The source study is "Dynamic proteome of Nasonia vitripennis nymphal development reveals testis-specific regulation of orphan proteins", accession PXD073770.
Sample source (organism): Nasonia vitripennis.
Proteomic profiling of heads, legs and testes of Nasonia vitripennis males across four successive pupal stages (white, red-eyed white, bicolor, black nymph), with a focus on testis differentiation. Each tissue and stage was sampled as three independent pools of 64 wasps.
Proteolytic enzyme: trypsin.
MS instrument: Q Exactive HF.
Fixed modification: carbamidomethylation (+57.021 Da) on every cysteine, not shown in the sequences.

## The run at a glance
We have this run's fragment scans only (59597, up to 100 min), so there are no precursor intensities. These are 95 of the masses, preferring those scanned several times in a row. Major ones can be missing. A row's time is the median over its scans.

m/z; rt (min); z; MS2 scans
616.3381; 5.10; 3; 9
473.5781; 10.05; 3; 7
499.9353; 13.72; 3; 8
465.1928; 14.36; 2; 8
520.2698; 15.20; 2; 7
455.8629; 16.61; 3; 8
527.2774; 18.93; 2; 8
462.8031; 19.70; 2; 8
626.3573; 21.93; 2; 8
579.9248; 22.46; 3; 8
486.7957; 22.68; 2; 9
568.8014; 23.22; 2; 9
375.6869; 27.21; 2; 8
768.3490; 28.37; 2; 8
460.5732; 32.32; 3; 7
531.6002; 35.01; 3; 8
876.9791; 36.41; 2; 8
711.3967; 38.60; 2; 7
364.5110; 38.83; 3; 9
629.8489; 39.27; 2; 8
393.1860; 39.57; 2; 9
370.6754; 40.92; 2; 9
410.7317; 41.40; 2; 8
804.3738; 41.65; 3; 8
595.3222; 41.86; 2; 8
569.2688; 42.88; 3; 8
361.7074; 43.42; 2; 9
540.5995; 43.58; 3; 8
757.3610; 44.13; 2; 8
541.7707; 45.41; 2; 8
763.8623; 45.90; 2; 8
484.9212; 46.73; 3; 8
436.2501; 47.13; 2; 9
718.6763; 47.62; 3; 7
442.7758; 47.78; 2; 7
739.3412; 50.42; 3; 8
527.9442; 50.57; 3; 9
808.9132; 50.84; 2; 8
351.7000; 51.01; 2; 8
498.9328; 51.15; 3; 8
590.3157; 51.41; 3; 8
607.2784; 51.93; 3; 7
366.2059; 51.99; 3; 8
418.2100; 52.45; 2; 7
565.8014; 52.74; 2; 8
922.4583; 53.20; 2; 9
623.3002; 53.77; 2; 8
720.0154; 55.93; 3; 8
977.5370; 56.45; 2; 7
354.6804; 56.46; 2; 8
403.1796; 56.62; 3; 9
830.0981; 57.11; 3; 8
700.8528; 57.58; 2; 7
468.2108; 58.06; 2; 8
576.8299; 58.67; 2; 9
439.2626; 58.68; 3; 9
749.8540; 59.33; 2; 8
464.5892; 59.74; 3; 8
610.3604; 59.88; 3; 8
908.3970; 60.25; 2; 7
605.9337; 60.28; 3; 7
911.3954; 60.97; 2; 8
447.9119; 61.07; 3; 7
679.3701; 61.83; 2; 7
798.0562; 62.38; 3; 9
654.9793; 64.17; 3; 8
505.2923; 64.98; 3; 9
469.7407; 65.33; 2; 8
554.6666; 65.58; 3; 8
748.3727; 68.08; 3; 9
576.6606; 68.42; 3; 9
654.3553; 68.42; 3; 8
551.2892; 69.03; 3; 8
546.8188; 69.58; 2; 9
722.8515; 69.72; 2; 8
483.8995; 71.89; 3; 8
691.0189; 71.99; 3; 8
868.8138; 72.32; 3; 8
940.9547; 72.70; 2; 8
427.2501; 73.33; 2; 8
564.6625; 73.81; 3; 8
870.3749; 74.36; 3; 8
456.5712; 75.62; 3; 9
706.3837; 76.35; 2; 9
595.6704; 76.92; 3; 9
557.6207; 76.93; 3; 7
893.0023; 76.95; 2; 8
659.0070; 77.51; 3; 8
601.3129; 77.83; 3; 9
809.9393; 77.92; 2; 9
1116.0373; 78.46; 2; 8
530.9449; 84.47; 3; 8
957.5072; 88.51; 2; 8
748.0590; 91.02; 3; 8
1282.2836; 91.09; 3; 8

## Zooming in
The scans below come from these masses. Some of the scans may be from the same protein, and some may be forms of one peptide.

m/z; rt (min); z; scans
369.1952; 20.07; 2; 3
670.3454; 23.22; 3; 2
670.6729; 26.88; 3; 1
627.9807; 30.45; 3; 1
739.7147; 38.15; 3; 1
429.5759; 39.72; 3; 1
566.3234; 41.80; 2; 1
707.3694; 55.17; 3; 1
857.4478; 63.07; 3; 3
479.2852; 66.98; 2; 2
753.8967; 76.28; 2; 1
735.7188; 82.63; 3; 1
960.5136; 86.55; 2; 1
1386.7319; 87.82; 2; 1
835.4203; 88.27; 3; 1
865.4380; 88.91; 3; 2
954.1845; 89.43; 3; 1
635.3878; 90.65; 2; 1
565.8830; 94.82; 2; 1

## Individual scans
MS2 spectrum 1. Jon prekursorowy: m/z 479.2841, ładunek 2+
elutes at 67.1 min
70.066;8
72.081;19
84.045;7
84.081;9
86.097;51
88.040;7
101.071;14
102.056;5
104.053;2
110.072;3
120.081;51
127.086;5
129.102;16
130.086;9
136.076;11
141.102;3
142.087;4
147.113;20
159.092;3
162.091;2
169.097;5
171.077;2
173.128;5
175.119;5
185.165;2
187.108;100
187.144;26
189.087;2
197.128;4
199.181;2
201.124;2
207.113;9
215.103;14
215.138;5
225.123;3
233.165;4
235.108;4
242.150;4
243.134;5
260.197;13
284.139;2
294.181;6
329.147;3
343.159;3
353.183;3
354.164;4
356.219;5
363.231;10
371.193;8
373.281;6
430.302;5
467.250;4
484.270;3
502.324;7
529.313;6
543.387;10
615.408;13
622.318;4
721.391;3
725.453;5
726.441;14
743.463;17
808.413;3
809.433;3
Proposed sequence: DVQLELLK
How sure: 98%
From: Apoptosis inhibitor 5 (A0A7M7Q944)
Fragment annotation:
72.081,imm. V
84.045,imm. E-H2O
84.081,imm. K-NH3
86.097,imm. L/I
88.040,a1
101.071,imm. Q
102.056,imm. E
129.102,y1-H2O
130.086,y1-NH3
147.113,y1
187.108,a2
215.103,b2
215.138,internal-LE-CO
225.123,internal-LE-H2O
242.150,internal-QL
243.134,internal-LE
260.197,y2
343.159,b3
353.183,internal-QLE-H2O
356.219,internal-LEL
363.231,y6-H2O++
371.193,internal-QLE
373.281,y3
502.324,y4
615.408,y5
725.453,y6-H2O
726.441,y6-NH3
743.463,y6

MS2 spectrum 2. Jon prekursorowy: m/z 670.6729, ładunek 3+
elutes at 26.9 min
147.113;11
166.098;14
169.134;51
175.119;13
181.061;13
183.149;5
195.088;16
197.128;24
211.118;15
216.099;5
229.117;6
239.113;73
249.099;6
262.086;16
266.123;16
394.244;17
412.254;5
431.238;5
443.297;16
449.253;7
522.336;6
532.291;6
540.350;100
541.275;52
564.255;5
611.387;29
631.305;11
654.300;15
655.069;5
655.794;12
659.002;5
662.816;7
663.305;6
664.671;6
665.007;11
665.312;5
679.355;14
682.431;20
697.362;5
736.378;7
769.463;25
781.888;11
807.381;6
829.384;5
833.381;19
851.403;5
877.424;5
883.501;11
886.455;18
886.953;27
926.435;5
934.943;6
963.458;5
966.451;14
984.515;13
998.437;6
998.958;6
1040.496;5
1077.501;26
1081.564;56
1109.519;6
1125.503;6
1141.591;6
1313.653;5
Proposed sequence: HTPITFGN(deam)GNSNSAAPPAKK
How sure: 98%
From: Apoptosis inhibitor 5 (A0A7M7Q944)
Fragment annotation:
147.113,y1
211.118,a2
239.113,b2
394.244,internal-PPAK
431.238,b4-H2O
443.297,y4
449.253,b4
532.291,b5-H2O
540.350,y5
564.255,b11++
611.387,y6
631.305,internal-PITFGN(deam)
655.794,b13-H2O++
664.671,precursor-H2O+++
665.007,precursor-NH3+++
679.355,b6-H2O
682.431,y7
697.362,b6
736.378,b7-H2O
769.463,y8
851.403,b8-H2O
883.501,y9
886.455,y18++
886.953,y18++ isotope
926.435,b9
1040.496,b10
1109.519,b11-H2O
1141.591,y12
1313.653,y14

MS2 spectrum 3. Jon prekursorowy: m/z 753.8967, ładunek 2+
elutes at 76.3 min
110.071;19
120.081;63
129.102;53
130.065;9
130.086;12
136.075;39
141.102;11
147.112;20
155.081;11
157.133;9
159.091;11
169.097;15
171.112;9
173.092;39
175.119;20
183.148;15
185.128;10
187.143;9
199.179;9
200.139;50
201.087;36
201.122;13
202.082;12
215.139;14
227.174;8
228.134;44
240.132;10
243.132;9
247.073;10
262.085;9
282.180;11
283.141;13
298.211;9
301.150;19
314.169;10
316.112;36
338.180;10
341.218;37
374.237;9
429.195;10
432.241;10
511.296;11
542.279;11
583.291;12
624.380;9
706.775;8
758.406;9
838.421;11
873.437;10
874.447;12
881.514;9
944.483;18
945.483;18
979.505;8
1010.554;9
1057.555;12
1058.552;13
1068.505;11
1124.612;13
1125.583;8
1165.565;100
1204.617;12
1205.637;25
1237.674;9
Proposed sequence: no peptide assigned

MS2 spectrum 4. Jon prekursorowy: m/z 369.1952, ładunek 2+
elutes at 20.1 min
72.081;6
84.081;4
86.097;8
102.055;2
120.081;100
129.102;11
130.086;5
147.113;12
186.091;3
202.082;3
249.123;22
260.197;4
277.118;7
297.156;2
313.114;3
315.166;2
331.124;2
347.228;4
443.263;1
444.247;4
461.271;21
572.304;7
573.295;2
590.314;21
Proposed sequence: FETAAAK
How sure: 60%
Next best: anything else (40%)
From: alpha-1,2-Mannosidase (100119267, A0A7M7G526), if the peptide is right
Fragment annotation:
84.081,imm. K-NH3
102.055,imm. E
120.081,imm. F
129.102,y1-H2O
130.086,y1-NH3
147.113,y1
249.123,a2
277.118,b2
315.166,internal-TAAA
443.263,y5-H2O
444.247,y5-NH3
461.271,y5
572.304,y6-H2O
573.295,y6-NH3
590.314,y6

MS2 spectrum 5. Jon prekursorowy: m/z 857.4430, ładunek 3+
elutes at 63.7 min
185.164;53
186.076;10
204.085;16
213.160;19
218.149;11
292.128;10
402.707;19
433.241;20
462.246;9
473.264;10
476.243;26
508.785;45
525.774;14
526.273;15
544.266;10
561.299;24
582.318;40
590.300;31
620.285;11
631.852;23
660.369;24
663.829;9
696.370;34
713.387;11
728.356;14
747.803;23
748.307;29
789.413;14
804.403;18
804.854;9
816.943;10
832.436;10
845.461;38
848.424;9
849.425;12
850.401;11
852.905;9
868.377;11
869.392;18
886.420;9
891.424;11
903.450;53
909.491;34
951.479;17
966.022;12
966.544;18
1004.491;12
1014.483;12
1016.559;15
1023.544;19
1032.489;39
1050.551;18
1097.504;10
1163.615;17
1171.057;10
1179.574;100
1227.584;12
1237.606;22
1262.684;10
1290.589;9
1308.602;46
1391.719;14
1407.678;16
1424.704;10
Proposed sequence: LVPNRHDIAFVEFENEVQSGAAK
How sure: 90%
From: RRM domain-containing protein (100122364, A0A7M7R079)
Fragment annotation:
185.164,a2
213.160,b2
218.149,y2
433.241,y5
473.264,b8++
508.785,b9++
544.266,y6-NH3
561.299,y6
582.318,b10++
620.285,internal-PNRHD
631.852,b11++
660.369,y7
696.370,b12++
789.413,y8
804.403,y15-H2O++
832.436,b7
886.420,y9-NH3
903.450,y9
1014.483,y10-H2O
1016.559,b9
1032.489,y10
1163.615,b10
1171.057,y21-NH3++
1179.574,y11
1262.684,b11
1290.589,y12-H2O
1308.602,y12
1391.719,b12
1407.678,y13

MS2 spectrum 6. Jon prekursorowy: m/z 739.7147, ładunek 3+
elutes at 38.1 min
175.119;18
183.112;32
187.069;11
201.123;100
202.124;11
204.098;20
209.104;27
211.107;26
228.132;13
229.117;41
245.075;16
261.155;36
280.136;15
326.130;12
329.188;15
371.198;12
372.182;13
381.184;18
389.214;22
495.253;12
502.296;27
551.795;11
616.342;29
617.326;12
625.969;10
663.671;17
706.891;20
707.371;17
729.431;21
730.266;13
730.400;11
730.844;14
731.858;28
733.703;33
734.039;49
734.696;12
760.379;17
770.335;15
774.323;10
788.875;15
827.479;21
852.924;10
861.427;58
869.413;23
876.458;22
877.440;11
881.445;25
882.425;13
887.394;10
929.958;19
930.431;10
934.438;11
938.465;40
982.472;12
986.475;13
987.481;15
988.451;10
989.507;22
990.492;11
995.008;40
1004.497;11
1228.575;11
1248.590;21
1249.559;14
Proposed sequence: EVINGKSEEELKTEENQLK
How sure: 99%
From: Apoptosis inhibitor 5 (A0A7M7Q944)
Fragment annotation:
201.123,a2
202.124,a2 isotope
211.107,b2-H2O
228.132,internal-IN
229.117,b2
372.182,y6-NH3++
495.253,b5-H2O
502.296,y4
663.671,y17+++
733.703,precursor-H2O+++
734.039,precursor-NH3+++
760.379,y6
852.924,y14++
861.427,y7
881.445,y15++
929.958,y16-NH3++
938.465,y16++
986.475,b9
987.481,b9 isotope
995.008,y17++
Apparently also in the isolation window: EVDEQM(ox)LNIQNK/2 at m/z 738.85, with y2 261.155, y3 389.214, y5 616.342, y7 876.458, y10 1248.590

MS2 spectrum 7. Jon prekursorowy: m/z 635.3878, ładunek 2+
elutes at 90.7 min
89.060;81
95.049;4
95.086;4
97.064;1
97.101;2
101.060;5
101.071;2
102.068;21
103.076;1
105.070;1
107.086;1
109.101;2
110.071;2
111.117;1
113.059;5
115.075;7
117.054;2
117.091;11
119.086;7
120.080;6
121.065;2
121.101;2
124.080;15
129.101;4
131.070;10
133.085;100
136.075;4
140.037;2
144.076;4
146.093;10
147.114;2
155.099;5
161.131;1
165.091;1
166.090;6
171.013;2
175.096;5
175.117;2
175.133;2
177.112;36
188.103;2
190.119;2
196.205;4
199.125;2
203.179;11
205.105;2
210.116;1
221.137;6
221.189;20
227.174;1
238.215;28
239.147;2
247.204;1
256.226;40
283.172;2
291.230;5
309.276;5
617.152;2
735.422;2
Proposed sequence: unidentified

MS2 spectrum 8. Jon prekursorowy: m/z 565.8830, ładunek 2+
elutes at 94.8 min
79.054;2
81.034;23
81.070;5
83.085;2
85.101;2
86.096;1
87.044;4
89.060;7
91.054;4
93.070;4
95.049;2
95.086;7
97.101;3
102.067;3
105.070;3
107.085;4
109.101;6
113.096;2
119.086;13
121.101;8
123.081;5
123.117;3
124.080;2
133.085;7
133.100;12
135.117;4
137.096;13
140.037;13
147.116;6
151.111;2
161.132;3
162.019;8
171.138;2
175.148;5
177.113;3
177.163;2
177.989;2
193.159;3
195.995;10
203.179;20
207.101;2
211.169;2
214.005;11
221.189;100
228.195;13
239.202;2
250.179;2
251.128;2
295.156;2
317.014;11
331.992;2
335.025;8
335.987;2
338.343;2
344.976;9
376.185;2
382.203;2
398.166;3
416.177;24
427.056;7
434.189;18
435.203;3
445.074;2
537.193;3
Proposed sequence: no confident match

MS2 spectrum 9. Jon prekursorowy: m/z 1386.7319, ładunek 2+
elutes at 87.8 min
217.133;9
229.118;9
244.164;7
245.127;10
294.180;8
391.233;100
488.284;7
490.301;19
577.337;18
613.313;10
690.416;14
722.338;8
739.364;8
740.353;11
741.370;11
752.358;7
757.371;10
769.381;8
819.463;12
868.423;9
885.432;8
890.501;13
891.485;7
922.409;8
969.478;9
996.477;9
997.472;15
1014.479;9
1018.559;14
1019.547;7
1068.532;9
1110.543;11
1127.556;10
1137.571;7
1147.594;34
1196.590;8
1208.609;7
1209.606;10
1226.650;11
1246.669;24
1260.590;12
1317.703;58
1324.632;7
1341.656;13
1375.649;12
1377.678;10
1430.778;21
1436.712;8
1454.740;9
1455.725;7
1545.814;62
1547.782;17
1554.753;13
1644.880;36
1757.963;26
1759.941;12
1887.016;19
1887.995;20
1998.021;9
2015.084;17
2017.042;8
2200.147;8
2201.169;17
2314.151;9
Proposed sequence: LGSTVNGQQELVDIAVEQAELSVPFK as its M+1 isotope
How sure: 99%
From: Apoptosis inhibitor 5 (A0A7M7Q944)
Fragment annotation:
217.133,internal-PF-CO
229.118,internal-DI
245.127,internal-PF
294.180,y2
391.233,y3
490.301,y4
577.337,y5
690.416,y6
739.364,b8-H2O
740.353,b8-NH3
757.371,b8
819.463,y7
868.423,b9-NH3
885.432,b9
890.501,y8
996.477,b10-H2O
997.472,b10-NH3
1014.479,b10
1018.559,y9
1110.543,b11-NH3
1127.556,b11
1147.594,y10
1208.609,b12-H2O
1209.606,b12-NH3
1226.650,b12
1246.669,y11
1317.703,y12
1324.632,b13-NH3
1341.656,b13
1430.778,y13
1436.712,b14-H2O
1454.740,b14
1545.814,y14
1644.880,y15
1757.963,y16
1887.016,y17
1998.021,y18-NH3
2015.084,y18
2200.147,y20
2314.151,y21

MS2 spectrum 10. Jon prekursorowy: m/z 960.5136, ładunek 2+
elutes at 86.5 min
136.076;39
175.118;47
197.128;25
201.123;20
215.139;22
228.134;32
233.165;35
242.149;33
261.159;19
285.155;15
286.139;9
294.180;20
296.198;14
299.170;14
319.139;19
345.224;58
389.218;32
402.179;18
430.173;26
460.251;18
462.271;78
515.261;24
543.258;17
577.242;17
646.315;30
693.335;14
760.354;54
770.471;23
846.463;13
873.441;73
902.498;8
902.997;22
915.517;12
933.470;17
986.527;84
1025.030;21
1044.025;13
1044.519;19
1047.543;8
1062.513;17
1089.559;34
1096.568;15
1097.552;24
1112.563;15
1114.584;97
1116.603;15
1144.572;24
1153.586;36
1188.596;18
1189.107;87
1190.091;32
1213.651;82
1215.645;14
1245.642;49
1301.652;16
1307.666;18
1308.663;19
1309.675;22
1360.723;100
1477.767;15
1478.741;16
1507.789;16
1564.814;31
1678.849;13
Proposed sequence: GAINGFFVQILNGEDGIR
How sure: 90%
From: Apoptosis inhibitor 5 (A0A7M7Q944)
Fragment annotation:
175.118,y1
228.134,internal-IN
242.149,b3
285.155,internal-ING
286.139,internal-DGI
299.170,internal-AIN
319.139,internal-NGF
345.224,y3
460.251,y4
543.258,b6-NH3
646.315,y6
760.354,y7
873.441,y8
986.527,y9
1096.568,y10-H2O
1097.552,y10-NH3
1114.584,y10
1213.651,y11
1360.723,y12
1507.789,y13
1564.814,y14
1678.849,y15

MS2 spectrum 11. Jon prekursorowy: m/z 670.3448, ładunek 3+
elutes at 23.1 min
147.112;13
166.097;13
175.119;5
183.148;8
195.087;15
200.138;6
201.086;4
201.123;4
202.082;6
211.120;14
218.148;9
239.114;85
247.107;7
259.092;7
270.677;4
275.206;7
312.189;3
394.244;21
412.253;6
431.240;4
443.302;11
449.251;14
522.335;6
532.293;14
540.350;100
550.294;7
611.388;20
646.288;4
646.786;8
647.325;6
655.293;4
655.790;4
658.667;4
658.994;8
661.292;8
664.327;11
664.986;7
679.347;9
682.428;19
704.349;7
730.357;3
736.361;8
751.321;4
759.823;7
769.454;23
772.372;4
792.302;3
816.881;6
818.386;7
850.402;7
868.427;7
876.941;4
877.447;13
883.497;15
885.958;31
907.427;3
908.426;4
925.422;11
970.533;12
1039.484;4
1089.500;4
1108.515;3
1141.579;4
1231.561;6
Compared with scan 2, the neutral mass is about 0.98 Da lighter. Recurring here: that scan's y1, y4, y5, y6, y7, y8, y9 and y12. Shifted by that mass, divided by the ion's charge: scan 2's y18++ to 885.958.
Proposed sequence: HTPITFGNGNSNSAAPPAKK
How sure: 99%
From: Apoptosis inhibitor 5 (A0A7M7Q944)
Fragment annotation:
147.112,y1
200.138,internal-AK
202.082,internal-NS
211.120,a2
239.114,b2
270.677,y5++
275.206,y2
312.189,internal-TPI
394.244,internal-PPAK
431.240,b4-H2O
443.302,y4
449.251,b4
532.293,b5-H2O
540.350,y5
550.294,b5
611.388,y6
655.293,b13-H2O++
655.790,b13-NH3++
679.347,b6-H2O
682.428,y7
730.357,y15++
769.454,y8
772.372,y16-NH3++
868.427,b8
876.941,y18-H2O++
877.447,y18-NH3++
883.497,y9
885.958,y18++
907.427,b9-H2O
908.426,b9-NH3
970.533,y10
1039.484,b10
1108.515,b11-H2O
1141.579,y12

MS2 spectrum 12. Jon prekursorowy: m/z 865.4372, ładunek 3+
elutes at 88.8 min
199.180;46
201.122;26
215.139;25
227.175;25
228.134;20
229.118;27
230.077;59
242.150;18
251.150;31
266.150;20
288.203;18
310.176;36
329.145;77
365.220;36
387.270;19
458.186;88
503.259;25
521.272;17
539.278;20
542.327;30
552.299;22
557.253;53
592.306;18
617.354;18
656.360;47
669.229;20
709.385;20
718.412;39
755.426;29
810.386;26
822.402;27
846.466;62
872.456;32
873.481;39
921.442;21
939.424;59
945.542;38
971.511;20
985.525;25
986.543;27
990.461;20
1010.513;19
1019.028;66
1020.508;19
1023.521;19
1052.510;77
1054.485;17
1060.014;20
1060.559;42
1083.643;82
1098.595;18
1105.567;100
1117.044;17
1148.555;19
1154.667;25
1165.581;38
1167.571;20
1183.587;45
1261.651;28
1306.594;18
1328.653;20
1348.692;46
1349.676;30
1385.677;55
Proposed sequence: no peptide assigned

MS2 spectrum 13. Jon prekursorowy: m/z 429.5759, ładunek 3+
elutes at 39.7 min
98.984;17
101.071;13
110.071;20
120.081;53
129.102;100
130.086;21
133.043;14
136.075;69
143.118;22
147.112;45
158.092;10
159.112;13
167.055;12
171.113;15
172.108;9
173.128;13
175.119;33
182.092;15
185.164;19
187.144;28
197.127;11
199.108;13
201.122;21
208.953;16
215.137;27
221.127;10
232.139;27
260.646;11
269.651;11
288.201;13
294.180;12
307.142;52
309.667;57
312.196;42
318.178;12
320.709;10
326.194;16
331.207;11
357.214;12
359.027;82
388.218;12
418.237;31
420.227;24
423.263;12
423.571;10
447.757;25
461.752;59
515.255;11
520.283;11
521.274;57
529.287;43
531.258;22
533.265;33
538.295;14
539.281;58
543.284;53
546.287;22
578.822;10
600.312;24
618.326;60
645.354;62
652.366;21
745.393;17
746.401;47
Proposed sequence: QAIKDLPTLCK
How sure: 99%
From: Apoptosis inhibitor 5 (A0A7M7Q944)
Fragment annotation:
101.071,a1
129.102,y1-H2O
130.086,y1-NH3
133.043,imm. C(cam)
147.112,y1
172.108,a2
182.092,b2-H2O
269.651,b5-H2O++
307.142,y2
309.667,y5++
326.194,b6-H2O++
357.214,internal-IKD
420.227,y3
423.571,precursor-H2O+++
521.274,y4
538.295,b5-H2O
539.281,b5-NH3
600.312,y5-H2O
618.326,y5
652.366,b6-NH3

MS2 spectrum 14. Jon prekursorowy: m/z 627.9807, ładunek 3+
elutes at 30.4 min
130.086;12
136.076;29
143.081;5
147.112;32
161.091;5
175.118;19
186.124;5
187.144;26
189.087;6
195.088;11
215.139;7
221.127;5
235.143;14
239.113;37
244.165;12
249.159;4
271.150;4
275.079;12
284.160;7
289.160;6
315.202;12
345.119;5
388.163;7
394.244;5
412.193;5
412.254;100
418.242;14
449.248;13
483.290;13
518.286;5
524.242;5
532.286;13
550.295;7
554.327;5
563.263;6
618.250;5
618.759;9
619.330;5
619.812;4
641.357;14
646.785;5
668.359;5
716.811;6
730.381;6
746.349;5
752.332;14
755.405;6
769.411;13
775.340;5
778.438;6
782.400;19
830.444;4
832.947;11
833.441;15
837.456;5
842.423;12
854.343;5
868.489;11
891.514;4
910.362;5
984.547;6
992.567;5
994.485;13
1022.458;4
Proposed sequence: HTPITFGNGNSNSAAPPAK as its M+1 isotope
How sure: 85%
Next best: HTPITFGN(deam)GNSNSAAPPAK (10%)
Either deamidation, or the instrument picked a heavier isotope.
From: Apoptosis inhibitor 5 (A0A7M7Q944)
Fragment annotation (first sequence):
130.086,y1-NH3
143.081,internal-AA
147.112,y1
187.144,internal-IT-CO
215.139,internal-IT
239.113,b2
315.202,y3
394.244,y4-H2O
412.254,y4
449.248,b4
483.290,y5
532.286,b5-H2O
550.295,b5
554.327,y6
641.357,y7
755.405,y8
842.423,y9
1022.458,b10-NH3

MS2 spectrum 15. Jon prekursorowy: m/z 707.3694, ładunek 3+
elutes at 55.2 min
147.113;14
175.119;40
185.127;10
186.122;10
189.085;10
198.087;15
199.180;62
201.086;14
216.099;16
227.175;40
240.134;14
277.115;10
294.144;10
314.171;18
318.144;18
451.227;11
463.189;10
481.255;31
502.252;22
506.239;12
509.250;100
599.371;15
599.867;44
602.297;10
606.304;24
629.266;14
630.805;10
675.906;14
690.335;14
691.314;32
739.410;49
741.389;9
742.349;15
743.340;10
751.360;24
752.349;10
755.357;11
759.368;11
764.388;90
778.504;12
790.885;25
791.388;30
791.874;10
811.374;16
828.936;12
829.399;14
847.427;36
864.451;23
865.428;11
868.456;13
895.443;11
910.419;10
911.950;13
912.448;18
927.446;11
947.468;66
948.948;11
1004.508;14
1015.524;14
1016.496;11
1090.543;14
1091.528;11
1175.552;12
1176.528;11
Proposed sequence: LLAELAEYCGKIEKPEEK
How sure: 90%
From: Apoptosis inhibitor 5 (A0A7M7Q944)
Fragment annotation:
147.113,y1
199.180,a2
227.175,b2
314.171,internal-LAE
502.252,y4
790.885,y13++
791.388,y13++ isotope
847.427,y14++
911.950,y15++
912.448,y15++ isotope
947.468,y16++
Apparently also in the isolation window: GSALSALEGKNPEIGSEAIM(ox)K/3 at m/z 706.70, with b3 216.099, y7 751.360, y8 864.451, y10 1090.543

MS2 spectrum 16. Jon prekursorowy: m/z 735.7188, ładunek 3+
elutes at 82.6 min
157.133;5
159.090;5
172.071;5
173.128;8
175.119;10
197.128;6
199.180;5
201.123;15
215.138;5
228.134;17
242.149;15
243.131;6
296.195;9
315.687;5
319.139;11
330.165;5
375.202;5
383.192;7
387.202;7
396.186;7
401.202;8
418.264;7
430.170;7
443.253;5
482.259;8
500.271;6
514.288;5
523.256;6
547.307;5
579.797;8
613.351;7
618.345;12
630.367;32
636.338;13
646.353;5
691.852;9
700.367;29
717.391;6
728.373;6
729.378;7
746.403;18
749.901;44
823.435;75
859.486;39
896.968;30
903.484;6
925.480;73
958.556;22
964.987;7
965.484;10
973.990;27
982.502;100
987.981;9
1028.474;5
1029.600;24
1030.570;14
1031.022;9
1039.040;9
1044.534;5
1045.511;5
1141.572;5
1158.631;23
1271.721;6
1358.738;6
Proposed sequence: GAINGFFVQILNGEDGIRER
How sure: 99%
From: Apoptosis inhibitor 5 (A0A7M7Q944)
Fragment annotation:
172.071,internal-NG
175.119,y1
228.134,internal-IN
242.149,b3
315.687,y5++
319.139,internal-NGF
375.202,internal-FVQ
396.186,b5-NH3
523.256,y9++
579.797,y10++
630.367,y5
636.338,y11++
691.852,y12-NH3++
700.367,y12++
728.373,y6-NH3
749.901,y13++
823.435,y14++
896.968,y15++
925.480,y16++
973.990,y17-NH3++
982.502,y17++
1028.474,y9-NH3
1039.040,y18++

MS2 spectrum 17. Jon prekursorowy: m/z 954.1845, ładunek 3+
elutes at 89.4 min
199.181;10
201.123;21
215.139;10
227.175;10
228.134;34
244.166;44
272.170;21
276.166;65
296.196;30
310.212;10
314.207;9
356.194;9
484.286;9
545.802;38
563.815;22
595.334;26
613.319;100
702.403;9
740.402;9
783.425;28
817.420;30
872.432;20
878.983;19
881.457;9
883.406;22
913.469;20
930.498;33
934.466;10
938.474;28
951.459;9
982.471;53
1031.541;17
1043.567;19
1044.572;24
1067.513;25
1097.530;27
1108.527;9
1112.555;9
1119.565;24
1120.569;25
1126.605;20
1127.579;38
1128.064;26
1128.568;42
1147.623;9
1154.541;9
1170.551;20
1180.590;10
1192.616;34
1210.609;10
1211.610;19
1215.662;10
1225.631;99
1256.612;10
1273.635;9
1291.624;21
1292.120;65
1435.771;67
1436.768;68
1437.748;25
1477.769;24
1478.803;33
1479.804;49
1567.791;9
Proposed sequence: VQQLYNALITFMPLPPDTEITEVPK as its M+3 isotope
How sure: 90%
From: Apoptosis inhibitor 5 (A0A7M7Q944)
Fragment annotation:
228.134,b2
244.166,y2
356.194,b3
613.319,y11++
817.420,b7
913.469,b8-NH3
930.498,b8
1128.568,y10
1225.631,y11
1435.771,y13
1436.768,y13 isotope

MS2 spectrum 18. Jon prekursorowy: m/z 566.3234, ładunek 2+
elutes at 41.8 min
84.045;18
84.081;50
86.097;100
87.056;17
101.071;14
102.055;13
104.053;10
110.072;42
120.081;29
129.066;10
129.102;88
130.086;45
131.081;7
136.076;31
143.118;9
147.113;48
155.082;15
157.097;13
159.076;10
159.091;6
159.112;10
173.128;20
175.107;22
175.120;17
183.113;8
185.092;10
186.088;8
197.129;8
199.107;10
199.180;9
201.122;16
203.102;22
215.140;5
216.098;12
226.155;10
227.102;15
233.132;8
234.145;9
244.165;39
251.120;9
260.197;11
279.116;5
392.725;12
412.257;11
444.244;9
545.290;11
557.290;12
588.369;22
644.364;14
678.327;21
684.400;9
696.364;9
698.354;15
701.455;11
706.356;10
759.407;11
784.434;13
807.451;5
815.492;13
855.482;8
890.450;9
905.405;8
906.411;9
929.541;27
Proposed sequence: TTNNINTLIK
How sure: 99%
From: Apoptosis inhibitor 5 (A0A7M7Q944)
Fragment annotation:
84.081,imm. K-NH3
86.097,imm. L/I
87.056,imm. N
129.102,y1-H2O
130.086,y1-NH3
147.113,y1
175.107,a2
185.092,b2-H2O
203.102,b2
260.197,y2
588.369,y5
701.455,y6
815.492,y7
929.541,y8

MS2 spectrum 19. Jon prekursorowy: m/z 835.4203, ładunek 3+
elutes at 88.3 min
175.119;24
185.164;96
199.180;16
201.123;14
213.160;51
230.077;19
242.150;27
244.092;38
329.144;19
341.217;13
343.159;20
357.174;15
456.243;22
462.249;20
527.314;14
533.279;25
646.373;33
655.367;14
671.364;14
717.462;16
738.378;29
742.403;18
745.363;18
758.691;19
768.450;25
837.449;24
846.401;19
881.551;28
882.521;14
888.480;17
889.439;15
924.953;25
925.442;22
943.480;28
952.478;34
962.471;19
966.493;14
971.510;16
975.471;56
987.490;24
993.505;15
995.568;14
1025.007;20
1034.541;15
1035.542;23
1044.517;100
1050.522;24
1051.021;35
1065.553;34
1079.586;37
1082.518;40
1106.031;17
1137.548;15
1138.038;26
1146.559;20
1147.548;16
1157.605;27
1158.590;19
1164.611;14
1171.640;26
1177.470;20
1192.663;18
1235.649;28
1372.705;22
Proposed sequence: VLQDVTAEEFHSIM(ox)EILAWTR
How sure: 99%
From: Apoptosis inhibitor 5 (A0A7M7Q944)
Fragment annotation:
175.119,y1
185.164,a2
213.160,b2
341.217,b3
343.159,internal-QDV
456.243,b4
462.249,y3
533.279,y4
646.373,y5
888.480,y7
889.439,y14++
924.953,y15++
943.480,y16-CH4SO++
975.471,y16++
1025.007,y17++
1035.542,y8
1050.522,y18-CH4SO++
1051.021,y18-CH4SO++ isotope
1082.518,y18++
1106.031,b19-H2O++
1137.548,y19-H2O++
1138.038,y19-NH3++
1146.559,y19++
1171.640,y10-CH4SO
1235.649,y10
1372.705,y11
Apparently also in the isolation window: DNVFPKPPALIFVIDVSYNNIK/3 at m/z 835.12, with b2 230.077, b3 329.144, y6 738.378, y7 837.449, y8 952.478, y9 1065.553, b10 1079.586

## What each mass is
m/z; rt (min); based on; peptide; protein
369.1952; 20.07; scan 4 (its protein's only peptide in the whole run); FETAAAK (uncertain); alpha-1,2-Mannosidase (A0A7M7G526), if the peptide is right (rests on one peptide)
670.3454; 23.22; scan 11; HTPITFGNGNSNSAAPPAKK; Apoptosis inhibitor 5 (A0A7M7Q944)
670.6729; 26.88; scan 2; HTPITFGN(deam)GNSNSAAPPAKK; Apoptosis inhibitor 5 (A0A7M7Q944)
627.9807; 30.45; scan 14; HTPITFGNGNSNSAAPPAK as its M+1 isotope; Apoptosis inhibitor 5 (A0A7M7Q944)
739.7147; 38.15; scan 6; EVINGKSEEELKTEENQLK; Apoptosis inhibitor 5 (A0A7M7Q944)
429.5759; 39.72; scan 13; QAIKDLPTLCK; Apoptosis inhibitor 5 (A0A7M7Q944)
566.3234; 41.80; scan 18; TTNNINTLIK; Apoptosis inhibitor 5 (A0A7M7Q944)
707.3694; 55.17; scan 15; LLAELAEYCGKIEKPEEK; Apoptosis inhibitor 5 (A0A7M7Q944)
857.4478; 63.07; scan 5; LVPNRHDIAFVEFENEVQSGAAK; RRM domain-containing protein (A0A7M7R079)
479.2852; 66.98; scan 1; DVQLELLK; Apoptosis inhibitor 5 (A0A7M7Q944)
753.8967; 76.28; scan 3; unknown; -
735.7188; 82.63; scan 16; GAINGFFVQILNGEDGIRER; Apoptosis inhibitor 5 (A0A7M7Q944)
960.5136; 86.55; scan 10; GAINGFFVQILNGEDGIR; Apoptosis inhibitor 5 (A0A7M7Q944)
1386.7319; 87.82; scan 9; LGSTVNGQQELVDIAVEQAELSVPFK as its M+1 isotope; Apoptosis inhibitor 5 (A0A7M7Q944)
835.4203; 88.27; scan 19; VLQDVTAEEFHSIM(ox)EILAWTR; Apoptosis inhibitor 5 (A0A7M7Q944)
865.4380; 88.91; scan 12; unknown; -
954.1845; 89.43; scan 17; VQQLYNALITFMPLPPDTEITEVPK as its M+3 isotope; Apoptosis inhibitor 5 (A0A7M7Q944)
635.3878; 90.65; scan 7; unknown; -
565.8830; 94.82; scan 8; unknown; -

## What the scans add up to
- Scans 1, 2, 6, 9, 10, 11, 13, 14, 15, 16, 17, 18 and 19: 12 peptides of Apoptosis inhibitor 5 (A0A7M7Q944). These scans cover residues 83-93, 135-154, 186-232, 284-334, 388-406, 412-421 and 458-477 of its 539 residues.